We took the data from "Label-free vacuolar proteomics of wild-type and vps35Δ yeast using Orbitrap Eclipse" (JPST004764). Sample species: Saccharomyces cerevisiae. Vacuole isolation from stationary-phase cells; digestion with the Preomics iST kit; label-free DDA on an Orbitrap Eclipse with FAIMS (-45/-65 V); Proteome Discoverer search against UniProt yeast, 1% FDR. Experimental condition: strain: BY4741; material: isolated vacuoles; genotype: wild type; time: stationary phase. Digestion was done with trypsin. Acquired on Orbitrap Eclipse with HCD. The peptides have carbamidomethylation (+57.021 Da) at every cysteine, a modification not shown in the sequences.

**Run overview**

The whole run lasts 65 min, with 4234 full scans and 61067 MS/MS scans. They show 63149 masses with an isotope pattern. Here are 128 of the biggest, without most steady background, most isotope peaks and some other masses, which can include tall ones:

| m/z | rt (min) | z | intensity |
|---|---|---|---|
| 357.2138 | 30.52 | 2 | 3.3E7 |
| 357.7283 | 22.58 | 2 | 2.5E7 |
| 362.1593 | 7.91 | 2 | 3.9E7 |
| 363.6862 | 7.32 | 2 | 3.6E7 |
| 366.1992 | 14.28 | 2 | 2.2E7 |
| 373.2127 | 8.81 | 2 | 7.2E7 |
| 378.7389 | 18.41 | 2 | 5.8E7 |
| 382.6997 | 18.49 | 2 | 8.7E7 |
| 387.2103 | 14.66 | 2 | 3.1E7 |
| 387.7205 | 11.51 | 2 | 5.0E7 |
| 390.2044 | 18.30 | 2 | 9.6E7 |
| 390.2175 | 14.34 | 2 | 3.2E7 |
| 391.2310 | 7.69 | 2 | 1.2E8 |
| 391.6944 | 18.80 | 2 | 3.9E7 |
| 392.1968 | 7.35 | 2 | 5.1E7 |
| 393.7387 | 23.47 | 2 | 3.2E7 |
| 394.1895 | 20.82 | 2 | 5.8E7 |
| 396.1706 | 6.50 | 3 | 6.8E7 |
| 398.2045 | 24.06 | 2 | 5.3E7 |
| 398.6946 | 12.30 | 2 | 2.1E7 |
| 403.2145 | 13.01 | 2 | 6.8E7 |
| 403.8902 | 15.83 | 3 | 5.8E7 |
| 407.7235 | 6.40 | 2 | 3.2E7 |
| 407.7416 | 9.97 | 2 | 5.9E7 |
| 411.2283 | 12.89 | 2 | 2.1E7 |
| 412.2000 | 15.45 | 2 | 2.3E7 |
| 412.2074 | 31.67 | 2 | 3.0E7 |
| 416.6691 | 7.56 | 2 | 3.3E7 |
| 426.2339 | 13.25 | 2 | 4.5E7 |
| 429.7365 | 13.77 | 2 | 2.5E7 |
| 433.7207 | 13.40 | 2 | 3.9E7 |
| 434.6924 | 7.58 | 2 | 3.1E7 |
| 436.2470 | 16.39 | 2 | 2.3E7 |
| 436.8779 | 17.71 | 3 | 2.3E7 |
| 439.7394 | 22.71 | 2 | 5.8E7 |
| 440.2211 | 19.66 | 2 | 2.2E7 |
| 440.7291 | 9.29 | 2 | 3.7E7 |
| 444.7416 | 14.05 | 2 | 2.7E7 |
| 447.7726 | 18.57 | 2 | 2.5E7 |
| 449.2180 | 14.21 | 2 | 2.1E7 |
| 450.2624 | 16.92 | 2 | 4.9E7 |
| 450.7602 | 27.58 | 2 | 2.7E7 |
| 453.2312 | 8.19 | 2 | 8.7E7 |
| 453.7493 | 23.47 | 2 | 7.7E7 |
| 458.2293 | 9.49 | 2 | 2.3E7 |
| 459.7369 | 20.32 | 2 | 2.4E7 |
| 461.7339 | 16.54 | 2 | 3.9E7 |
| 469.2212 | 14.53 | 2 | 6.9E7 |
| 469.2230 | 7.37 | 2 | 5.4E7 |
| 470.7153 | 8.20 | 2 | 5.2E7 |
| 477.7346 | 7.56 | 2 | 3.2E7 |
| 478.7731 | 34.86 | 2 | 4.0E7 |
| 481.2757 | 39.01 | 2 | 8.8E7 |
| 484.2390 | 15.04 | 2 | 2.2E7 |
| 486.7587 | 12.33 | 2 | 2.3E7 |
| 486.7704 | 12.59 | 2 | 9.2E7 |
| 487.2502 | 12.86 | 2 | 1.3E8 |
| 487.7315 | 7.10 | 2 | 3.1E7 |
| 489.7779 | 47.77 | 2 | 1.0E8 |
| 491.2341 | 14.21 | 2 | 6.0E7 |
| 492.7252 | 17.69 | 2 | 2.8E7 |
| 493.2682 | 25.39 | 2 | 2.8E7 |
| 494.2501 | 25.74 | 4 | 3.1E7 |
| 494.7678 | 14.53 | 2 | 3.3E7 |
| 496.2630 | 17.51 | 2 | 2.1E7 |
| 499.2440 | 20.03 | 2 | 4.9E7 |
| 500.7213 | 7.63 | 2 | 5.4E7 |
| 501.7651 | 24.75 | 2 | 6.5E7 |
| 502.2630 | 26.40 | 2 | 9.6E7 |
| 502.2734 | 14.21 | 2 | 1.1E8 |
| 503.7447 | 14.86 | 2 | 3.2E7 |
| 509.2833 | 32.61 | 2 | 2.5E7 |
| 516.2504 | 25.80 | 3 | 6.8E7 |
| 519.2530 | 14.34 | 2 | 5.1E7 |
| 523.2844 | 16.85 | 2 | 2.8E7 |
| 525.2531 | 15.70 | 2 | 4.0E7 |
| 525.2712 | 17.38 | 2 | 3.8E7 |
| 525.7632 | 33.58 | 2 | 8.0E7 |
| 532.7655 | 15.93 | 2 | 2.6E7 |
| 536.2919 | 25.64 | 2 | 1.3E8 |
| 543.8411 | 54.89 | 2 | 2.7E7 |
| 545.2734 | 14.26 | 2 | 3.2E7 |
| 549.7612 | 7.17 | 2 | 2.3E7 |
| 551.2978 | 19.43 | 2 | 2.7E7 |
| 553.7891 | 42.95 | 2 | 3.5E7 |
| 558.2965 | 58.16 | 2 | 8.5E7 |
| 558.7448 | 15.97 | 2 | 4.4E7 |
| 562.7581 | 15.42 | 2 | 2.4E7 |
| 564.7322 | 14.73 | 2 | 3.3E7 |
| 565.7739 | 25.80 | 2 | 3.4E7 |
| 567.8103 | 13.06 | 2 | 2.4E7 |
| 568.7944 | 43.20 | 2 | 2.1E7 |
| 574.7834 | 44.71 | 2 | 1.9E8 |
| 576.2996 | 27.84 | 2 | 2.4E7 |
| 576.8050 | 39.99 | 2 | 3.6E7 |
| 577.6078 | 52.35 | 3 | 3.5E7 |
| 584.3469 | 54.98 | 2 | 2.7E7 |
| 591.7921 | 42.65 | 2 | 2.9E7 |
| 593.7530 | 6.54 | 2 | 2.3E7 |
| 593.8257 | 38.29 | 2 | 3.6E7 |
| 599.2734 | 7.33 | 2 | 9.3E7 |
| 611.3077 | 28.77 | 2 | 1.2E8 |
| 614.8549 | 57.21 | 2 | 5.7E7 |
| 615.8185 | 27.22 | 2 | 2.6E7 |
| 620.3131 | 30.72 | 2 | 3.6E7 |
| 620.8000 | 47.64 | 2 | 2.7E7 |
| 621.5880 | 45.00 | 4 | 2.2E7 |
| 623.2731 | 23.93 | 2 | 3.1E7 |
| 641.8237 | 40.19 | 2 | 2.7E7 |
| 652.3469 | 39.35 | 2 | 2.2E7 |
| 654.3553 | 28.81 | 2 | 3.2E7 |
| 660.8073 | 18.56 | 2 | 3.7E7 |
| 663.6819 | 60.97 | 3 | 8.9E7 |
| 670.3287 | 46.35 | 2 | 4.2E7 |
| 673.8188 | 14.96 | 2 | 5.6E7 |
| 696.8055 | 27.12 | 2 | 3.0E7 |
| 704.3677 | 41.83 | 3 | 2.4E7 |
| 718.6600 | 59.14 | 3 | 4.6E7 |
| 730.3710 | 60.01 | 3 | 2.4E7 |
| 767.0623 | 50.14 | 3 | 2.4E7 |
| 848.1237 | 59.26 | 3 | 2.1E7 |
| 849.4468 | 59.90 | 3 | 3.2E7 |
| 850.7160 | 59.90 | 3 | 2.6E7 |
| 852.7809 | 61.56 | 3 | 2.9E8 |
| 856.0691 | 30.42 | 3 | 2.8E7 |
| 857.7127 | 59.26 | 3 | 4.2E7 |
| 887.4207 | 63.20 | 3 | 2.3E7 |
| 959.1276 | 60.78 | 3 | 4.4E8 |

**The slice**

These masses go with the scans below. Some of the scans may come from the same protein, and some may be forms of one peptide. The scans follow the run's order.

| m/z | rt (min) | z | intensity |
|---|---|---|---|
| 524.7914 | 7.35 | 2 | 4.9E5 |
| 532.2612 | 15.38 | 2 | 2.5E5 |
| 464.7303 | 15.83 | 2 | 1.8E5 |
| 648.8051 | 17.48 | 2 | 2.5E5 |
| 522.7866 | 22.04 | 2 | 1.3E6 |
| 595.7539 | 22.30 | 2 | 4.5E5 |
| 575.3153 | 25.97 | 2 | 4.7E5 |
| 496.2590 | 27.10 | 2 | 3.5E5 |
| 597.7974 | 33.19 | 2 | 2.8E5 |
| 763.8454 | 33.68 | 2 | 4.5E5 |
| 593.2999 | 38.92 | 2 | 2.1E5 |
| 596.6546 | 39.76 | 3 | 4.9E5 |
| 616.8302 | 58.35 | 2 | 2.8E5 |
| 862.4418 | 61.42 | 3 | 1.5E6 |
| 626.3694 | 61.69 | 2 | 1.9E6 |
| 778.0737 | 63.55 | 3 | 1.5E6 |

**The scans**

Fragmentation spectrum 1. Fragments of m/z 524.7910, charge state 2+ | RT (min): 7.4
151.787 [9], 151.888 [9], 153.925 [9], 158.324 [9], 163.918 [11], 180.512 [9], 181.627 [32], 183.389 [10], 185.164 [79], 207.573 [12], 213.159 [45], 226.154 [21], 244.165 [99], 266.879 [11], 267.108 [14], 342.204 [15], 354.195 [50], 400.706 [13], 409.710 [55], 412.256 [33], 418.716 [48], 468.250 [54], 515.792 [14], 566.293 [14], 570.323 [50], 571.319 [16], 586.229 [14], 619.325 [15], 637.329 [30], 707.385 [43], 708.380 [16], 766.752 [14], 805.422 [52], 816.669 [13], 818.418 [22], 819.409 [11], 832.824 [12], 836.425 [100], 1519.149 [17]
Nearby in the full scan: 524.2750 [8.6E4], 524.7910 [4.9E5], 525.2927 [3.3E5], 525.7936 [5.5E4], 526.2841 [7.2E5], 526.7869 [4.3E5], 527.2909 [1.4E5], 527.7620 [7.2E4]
Peptide candidates:
* IVEHSAPAPK - 99%
From: Protein AST1 (AST1, P35183)
Peak assignments:
185.164  a2
213.159  b2
226.154  y2-H2O
244.165  y2
267.108  int EH
342.204  b3
354.195  y7^2+
409.710  y8-H2O^2+
412.256  y4
418.716  y8^2+
468.250  y9^2+
515.792  prec-H2O^2+
566.293  b5
570.323  y6
619.325  b6-H2O
637.329  b6
707.385  y7
805.422  b8
818.418  y8-H2O
819.409  y8-NH3
836.425  y8

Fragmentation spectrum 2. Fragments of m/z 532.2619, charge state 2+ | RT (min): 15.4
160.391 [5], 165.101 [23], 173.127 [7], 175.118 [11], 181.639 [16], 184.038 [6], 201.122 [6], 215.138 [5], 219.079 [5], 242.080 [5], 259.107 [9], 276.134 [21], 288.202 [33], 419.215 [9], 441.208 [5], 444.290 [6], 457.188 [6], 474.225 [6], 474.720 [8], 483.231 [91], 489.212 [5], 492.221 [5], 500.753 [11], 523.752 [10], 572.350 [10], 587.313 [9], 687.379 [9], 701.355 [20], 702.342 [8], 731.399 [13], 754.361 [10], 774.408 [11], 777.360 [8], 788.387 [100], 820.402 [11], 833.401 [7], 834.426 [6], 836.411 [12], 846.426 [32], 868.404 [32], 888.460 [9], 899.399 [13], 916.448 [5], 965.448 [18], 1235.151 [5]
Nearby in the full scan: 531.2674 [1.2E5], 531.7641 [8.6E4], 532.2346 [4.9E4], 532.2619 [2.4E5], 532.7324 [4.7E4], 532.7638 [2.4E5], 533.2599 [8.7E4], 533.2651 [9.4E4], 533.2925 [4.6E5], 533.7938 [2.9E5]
Peptide candidates:
* FQSGGPSDIR - 99%
From: Sorting assembly machinery 50 kDa subunit (SAM50, P53969)
Peak assignments:
175.118  y1
259.107  b2-NH3
276.134  b2
288.202  y2
523.752  prec-NH3^2+
587.313  y5
701.355  y7
788.387  y8
916.448  y9

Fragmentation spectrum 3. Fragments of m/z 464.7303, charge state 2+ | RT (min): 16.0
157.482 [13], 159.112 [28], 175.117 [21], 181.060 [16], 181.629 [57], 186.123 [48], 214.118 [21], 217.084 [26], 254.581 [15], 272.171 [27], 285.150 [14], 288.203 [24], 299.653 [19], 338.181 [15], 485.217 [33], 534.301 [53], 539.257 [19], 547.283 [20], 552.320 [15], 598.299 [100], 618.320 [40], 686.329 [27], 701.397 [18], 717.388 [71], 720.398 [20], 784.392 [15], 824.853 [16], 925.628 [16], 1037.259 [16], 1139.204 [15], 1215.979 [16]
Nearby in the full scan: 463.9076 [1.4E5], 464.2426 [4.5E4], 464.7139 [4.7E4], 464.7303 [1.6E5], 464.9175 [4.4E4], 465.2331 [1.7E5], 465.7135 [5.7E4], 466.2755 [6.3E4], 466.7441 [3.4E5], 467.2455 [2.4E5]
Peptide candidates:
* GSSVIM(ox)YR - 99%
From: Sphingosine-1-phosphate lyase (DPL1, Q05567)
Peak assignments:
175.117  y1
299.653  y4^2+
338.181  y2
485.217  y3
534.301  y4-CH4SO
598.299  y4
720.398  y6-CH4SO
784.392  y6

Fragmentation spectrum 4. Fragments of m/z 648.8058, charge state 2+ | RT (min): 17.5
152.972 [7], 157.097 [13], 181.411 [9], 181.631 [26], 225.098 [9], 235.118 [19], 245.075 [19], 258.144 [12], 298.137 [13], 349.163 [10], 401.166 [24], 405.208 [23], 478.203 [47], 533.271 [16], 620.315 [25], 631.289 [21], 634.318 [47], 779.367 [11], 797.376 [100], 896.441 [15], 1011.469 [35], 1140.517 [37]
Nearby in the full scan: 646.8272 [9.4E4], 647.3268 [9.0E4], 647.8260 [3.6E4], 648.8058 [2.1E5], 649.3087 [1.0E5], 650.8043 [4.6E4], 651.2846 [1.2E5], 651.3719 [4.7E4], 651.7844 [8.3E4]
Peptide candidates:
* GVEDVYTQSNGK - 99%
From: Small ribosomal subunit protein uS5 (RPS2, P25443)
Peak assignments:
157.097  b2
245.075  int ED
258.144  a3
401.166  b4
405.208  y4
533.271  y5
634.318  y6
779.367  y7-H2O
797.376  y7
896.441  y8
1011.469  y9
1140.517  y10

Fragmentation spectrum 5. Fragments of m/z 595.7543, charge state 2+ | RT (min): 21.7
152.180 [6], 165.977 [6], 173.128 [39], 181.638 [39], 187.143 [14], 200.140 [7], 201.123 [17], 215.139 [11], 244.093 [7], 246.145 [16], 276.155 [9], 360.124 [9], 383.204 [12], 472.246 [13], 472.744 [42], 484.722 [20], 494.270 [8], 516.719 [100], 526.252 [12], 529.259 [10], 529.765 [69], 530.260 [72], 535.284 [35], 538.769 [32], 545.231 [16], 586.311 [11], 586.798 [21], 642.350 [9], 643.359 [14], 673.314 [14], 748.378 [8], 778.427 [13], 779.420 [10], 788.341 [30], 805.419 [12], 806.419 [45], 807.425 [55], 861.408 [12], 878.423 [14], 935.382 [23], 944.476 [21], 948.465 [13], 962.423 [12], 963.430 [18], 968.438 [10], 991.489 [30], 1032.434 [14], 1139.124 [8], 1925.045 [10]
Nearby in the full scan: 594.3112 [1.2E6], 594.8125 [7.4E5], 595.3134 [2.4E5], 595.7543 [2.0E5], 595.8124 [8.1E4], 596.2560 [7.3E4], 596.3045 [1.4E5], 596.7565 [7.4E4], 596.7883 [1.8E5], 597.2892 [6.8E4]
Peptide candidates:
* TGPM(ox)DFSYEK - 99%
From: Protein AST1 (AST1, P35183)
Peak assignments:
276.155  y2
360.124  int PM(ox)D
484.722  y8-CH4SO^2+
516.719  y8^2+
526.252  y4
545.231  y9^2+
673.314  y5
788.341  y6
935.382  y7
968.438  y8-CH4SO
1032.434  y8

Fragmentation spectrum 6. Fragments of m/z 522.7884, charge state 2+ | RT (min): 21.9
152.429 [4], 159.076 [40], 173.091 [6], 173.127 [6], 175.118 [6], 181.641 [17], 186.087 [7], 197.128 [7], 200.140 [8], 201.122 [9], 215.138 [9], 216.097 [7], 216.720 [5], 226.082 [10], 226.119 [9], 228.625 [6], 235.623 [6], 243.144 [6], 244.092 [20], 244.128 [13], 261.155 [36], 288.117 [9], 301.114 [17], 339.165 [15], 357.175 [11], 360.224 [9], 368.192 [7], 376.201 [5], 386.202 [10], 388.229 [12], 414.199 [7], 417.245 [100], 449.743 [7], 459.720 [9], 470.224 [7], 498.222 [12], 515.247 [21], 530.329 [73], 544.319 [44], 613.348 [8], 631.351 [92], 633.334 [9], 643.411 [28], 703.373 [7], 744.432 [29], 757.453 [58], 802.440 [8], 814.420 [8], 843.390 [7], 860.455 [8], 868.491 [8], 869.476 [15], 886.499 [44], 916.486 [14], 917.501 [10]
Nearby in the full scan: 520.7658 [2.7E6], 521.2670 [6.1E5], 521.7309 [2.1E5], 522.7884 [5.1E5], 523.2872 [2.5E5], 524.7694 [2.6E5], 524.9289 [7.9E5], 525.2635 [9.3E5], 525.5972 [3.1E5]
Peptide candidates:
* SAENLIGVNK - 99%
From: Tricalbin-2 (TCB2, P48231)
Peak assignments:
159.076  b2
216.097  int EN-CO
226.082  int EN-H2O
243.144  y2-H2O
244.092  int EN
244.128  y2-NH3
261.155  y2
288.117  b3
339.165  int ENL-H2O
357.175  int ENL
360.224  y3
417.245  y4
498.222  b5-NH3
515.247  b5
530.329  y5
643.411  y6
757.453  y7
868.491  y8-H2O
869.476  y8-NH3
886.499  y8

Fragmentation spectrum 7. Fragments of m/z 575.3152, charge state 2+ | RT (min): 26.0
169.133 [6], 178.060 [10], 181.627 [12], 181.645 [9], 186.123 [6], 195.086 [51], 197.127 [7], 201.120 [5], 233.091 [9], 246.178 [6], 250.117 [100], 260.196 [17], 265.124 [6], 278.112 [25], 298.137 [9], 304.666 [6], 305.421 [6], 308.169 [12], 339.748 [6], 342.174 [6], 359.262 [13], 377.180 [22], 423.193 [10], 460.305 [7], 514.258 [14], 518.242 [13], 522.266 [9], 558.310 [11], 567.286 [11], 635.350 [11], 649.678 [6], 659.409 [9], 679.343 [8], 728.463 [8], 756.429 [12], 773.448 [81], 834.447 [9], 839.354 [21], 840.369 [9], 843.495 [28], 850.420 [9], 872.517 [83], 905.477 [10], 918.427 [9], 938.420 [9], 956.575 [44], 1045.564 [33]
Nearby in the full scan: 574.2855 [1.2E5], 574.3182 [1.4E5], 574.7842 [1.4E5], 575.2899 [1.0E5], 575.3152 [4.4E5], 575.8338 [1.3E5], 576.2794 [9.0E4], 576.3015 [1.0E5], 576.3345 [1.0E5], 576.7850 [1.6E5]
Peptide candidates:
* NYVNSNVVLK - 99%
From: Tricalbin-2 (TCB2, P48231)
Peak assignments:
250.117  a2
260.196  y2
278.112  b2
359.262  y3
377.180  b3
659.409  y6
756.429  y7-NH3
773.448  y7
872.517  y8

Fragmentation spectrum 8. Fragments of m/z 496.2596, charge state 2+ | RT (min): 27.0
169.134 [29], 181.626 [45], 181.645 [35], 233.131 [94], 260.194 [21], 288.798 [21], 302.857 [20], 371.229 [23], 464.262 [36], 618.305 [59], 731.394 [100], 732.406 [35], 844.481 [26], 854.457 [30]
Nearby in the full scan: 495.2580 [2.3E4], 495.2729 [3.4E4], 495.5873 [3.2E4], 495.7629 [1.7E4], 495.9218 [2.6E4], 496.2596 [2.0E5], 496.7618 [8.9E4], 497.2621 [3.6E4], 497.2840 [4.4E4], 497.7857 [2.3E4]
Peptide candidates:
* M(ox)LLDDQLK - 99%
From: ER membrane protein complex subunit 3 (EMC3, P36039)
Peak assignments:
233.131  a2
260.194  y2
371.229  y3-NH3
464.262  prec-CH4SO^2+
618.305  y5
731.394  y6
844.481  y7

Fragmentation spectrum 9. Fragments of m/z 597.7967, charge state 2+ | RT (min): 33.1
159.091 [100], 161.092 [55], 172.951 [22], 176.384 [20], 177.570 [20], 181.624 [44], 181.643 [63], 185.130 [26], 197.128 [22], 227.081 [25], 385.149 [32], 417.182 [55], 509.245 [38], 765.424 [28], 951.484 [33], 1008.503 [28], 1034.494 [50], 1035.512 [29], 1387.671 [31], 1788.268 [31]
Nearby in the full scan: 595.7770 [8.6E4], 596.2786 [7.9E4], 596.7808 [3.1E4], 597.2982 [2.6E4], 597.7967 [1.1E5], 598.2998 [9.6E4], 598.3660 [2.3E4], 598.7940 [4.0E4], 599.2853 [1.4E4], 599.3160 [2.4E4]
Peptide candidates:
* WGDAPVHSIAAA - 85%
From: Glycolipid 2-alpha-mannosyltransferase (KRE2, P27809)
Peak assignments:
159.091  immonium W
161.092  y2
765.424  y8
951.484  y10
1008.503  y11
1034.494  b10

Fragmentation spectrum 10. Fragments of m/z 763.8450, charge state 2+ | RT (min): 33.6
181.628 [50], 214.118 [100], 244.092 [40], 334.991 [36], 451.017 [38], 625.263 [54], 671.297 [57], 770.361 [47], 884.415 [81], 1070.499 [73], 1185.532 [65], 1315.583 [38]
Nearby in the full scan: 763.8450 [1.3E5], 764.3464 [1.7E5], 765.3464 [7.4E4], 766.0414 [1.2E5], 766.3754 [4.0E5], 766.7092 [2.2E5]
Peptide candidates:
* VNENWNVEDGHIT - 90%
From: Nucleoside transporter FUN26 (FUN26, P31381)
Peak assignments:
214.118  b2
244.092  int NE
625.263  b5-H2O
671.297  y6
770.361  y7
884.415  y8
1070.499  y9

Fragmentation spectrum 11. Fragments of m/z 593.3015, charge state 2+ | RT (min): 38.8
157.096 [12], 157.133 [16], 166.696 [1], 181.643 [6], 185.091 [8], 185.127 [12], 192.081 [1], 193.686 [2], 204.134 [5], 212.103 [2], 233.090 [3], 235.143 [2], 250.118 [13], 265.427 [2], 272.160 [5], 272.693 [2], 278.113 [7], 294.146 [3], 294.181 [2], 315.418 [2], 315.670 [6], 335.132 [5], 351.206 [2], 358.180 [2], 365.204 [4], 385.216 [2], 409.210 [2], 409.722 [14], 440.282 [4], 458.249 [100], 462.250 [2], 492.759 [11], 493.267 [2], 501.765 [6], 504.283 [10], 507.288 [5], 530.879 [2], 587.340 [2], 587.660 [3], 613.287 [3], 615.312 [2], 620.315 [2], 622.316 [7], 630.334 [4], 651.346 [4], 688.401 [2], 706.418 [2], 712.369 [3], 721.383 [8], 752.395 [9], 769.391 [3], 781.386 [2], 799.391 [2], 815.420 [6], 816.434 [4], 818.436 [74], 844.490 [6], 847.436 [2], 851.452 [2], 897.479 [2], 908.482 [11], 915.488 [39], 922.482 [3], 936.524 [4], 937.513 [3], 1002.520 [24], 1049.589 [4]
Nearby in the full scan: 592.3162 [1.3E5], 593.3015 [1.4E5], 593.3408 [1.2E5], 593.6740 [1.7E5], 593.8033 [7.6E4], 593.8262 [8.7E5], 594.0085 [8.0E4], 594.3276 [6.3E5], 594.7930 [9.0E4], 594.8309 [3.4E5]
Peptide candidates:
* NYGVTFPIM(ox)K - 80%
From: Glutathione peroxidase-like peroxiredoxin 2 (GPX2, P38143) (or a close relative), if the peptide is right
Peak assignments:
250.118  a2
278.113  b2
294.146  y2
335.132  b3
440.282  y4-CH4SO
504.283  y4
651.346  y5
688.401  y6-CH4SO
752.395  y6
844.490  y8-CH4SO
851.452  y7
908.482  y8

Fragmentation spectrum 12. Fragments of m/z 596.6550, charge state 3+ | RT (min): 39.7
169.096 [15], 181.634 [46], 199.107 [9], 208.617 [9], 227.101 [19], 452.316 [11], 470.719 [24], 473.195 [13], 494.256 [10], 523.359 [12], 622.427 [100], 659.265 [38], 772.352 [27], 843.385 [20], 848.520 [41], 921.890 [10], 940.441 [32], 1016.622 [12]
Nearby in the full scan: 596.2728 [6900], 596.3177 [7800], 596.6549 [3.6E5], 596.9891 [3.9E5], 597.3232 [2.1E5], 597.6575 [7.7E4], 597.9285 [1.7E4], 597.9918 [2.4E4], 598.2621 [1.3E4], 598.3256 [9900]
Peptide candidates:
* KPILAVPEPALADTHSE - 99%
From: Nucleoside transporter FUN26 (FUN26, P31381)
Peak assignments:
169.096  int PA
199.107  int PE-CO
227.101  int PE
452.316  b4
470.719  y9^2+
473.195  y4
523.359  b5
622.427  b6
659.265  y6
772.352  y7
843.385  y8
848.520  b8
940.441  y9
1016.622  b10

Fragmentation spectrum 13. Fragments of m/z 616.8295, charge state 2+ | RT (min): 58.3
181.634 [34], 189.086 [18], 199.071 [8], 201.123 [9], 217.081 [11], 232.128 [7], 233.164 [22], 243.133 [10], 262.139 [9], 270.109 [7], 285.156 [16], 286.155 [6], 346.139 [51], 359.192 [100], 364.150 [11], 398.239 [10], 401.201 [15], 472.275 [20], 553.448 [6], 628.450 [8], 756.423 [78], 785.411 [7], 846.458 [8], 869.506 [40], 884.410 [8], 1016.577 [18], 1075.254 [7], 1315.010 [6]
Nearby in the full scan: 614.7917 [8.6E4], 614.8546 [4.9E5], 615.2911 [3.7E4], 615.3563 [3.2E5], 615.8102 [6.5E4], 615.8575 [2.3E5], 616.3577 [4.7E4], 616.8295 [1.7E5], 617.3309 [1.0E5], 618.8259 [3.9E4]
Peptide candidates:
* DTFLGNLLPDK - 99%
From: Tricalbin-2 (TCB2, P48231)
Peak assignments:
189.086  a2
199.071  b2-H2O
217.081  b2
262.139  y2
285.156  int LGN
346.139  b3-H2O
359.192  y3
364.150  b3
398.239  int LGNL
472.275  y4
756.423  y7
869.506  y8
1016.577  y9

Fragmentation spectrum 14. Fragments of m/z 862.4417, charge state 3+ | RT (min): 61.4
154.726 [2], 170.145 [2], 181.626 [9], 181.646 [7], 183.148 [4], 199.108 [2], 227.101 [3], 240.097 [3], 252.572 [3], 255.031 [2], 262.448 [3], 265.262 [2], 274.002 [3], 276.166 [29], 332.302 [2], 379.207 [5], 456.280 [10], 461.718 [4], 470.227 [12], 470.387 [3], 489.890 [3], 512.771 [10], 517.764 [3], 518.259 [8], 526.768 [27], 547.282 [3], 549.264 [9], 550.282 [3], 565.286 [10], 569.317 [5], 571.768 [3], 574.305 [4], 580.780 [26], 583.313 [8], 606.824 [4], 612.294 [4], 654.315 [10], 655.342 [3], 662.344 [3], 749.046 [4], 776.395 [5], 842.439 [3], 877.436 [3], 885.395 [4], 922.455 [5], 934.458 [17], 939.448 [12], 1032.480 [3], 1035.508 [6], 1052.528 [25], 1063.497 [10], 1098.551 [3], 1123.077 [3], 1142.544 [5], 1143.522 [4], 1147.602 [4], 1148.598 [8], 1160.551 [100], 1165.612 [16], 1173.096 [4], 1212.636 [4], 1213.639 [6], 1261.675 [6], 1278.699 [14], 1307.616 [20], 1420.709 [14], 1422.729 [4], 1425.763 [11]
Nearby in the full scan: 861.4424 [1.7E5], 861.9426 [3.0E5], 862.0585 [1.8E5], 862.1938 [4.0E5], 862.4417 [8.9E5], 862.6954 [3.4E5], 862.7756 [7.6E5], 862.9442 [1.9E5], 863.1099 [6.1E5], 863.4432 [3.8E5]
Peptide candidates:
* QIHWPYNLILFPEGTNLSADTR - 99%
From: 2-acyl-1-lysophosphatidylinositol acyltransferase (CST26, P38226)
Peak assignments:
199.108  int PE-CO
227.101  int PE
276.166  y2
379.207  b3
461.718  b7-NH3^2+
470.227  b7^2+
517.764  b8-H2O^2+
518.259  b8-NH3^2+
526.768  b8^2+
547.282  b4-H2O
549.264  y5
565.286  b4
571.768  y11-H2O^2+
574.305  b9-H2O^2+
580.780  y11^2+
583.313  b9^2+
612.294  int PEGTNL
654.315  y12^2+
662.344  b5
776.395  y7
877.436  y8
934.458  y9
939.448  b7
1035.508  b8-NH3
1052.528  b8
1063.497  y10
1142.544  y11-H2O
1143.522  y11-NH3
1147.602  b9-H2O
1148.598  b9-NH3
1160.551  y11
1165.612  b9
1261.675  b10-NH3
1278.699  b10
1307.616  y12
1420.709  y13
1425.763  b11

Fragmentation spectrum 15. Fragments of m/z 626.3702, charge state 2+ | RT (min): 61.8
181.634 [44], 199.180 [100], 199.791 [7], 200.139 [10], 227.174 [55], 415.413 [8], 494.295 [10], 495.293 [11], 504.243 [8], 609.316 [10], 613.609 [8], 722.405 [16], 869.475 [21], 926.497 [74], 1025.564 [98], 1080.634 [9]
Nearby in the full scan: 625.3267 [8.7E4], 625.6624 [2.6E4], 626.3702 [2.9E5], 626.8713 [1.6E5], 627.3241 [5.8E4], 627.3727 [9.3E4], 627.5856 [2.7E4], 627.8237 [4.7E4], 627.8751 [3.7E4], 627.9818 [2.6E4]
Peptide candidates:
* LIVGFLDALYK - 99%
From: Sphingosine-1-phosphate lyase (DPL1, Q05567)
Peak assignments:
199.180  a2
227.174  b2
494.295  y4
609.316  y5
722.405  y6
869.475  y7
926.497  y8
1025.564  y9

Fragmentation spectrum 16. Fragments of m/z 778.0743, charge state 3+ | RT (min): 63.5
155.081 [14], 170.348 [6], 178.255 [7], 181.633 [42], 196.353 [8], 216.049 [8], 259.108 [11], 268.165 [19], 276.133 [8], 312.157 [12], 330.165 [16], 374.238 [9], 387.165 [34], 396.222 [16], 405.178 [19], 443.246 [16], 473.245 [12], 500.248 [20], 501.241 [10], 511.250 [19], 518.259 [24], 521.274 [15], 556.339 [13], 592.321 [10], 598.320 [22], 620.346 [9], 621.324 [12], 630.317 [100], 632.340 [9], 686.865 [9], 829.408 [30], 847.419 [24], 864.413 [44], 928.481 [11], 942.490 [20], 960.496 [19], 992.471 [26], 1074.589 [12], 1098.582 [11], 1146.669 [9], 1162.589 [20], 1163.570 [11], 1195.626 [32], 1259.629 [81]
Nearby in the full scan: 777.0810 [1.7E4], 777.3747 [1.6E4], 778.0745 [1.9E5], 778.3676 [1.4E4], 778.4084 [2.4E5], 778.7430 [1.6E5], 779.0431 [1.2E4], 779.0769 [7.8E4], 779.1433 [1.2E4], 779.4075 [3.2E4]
Peptide candidates:
* EFQIIDTLLPGLQDEVM(ox)NIK - 99%
From: Small ribosomal subunit protein uS5 (RPS2, P25443)
Peak assignments:
155.081  int PG
259.108  b2-H2O
268.165  int LPG
276.133  int FQ
312.157  int IDT-H2O
330.165  int IDT
374.238  y3
387.165  b3-H2O
396.222  int PGLQ
405.178  b3
443.246  int IIDT
500.248  b4-H2O
501.241  b4-NH3
511.250  int PGLQD
518.259  b4
521.274  y4
598.320  y11-CH4SO^2+
620.346  y5
621.324  y11-H2O^2+
630.317  y11^2+
686.865  y12^2+
829.408  b7-H2O
847.419  b7
864.413  y7
942.490  b8-H2O
960.496  b8
992.471  y8
1098.582  y10-CH4SO
1162.589  y10
1195.626  y11-CH4SO
1259.629  y11

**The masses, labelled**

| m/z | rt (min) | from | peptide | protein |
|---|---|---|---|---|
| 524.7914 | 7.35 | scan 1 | IVEHSAPAPK | AST1 |
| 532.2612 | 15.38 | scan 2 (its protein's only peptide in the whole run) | FQSGGPSDIR | SAM50 (rests on one peptide) |
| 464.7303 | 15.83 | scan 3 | GSSVIM(ox)YR | DPL1 |
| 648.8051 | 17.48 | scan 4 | GVEDVYTQSNGK | RPS2 |
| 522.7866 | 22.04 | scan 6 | SAENLIGVNK | TCB2 |
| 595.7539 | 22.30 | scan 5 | TGPM(ox)DFSYEK | AST1 |
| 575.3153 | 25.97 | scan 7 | NYVNSNVVLK | TCB2 |
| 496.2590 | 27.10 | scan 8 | M(ox)LLDDQLK | EMC3 |
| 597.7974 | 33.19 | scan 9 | WGDAPVHSIAAA | KRE2 |
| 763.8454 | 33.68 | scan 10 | VNENWNVEDGHIT | FUN26 |
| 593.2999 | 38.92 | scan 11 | NYGVTFPIM(ox)K (uncertain) | GPX2 (or a close relative), if the peptide is right |
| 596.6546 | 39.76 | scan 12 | KPILAVPEPALADTHSE | FUN26 |
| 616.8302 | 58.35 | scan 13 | DTFLGNLLPDK | TCB2 |
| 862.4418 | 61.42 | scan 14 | QIHWPYNLILFPEGTNLSADTR | CST26 |
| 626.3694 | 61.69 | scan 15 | LIVGFLDALYK | DPL1 |
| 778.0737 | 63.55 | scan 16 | EFQIIDTLLPGLQDEVM(ox)NIK | RPS2 |

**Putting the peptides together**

- Scans 1 and 5: 2 peptides of Protein AST1 (AST1, P35183). These scans cover residues 17-26 and 59-68 of its 429 residues.
- Scans 3 and 15: 2 peptides of Sphingosine-1-phosphate lyase (DPL1, Q05567). These scans cover residues 387-394 and 569-579 of its 589 residues.
- Scans 4 and 16: 2 peptides of Small ribosomal subunit protein uS5 (RPS2, P25443). These scans cover residues 65-84 and 192-203 of its 254 residues.
- Scans 6, 7 and 13: 3 peptides of Tricalbin-2 (TCB2, P48231). These scans cover residues 84-94, 262-271 and 991-1000 of its 1178 residues.
- Scans 10 and 12: 2 peptides of Nucleoside transporter FUN26 (FUN26, P31381). These scans cover residues 12-28 and 272-284 of its 517 residues.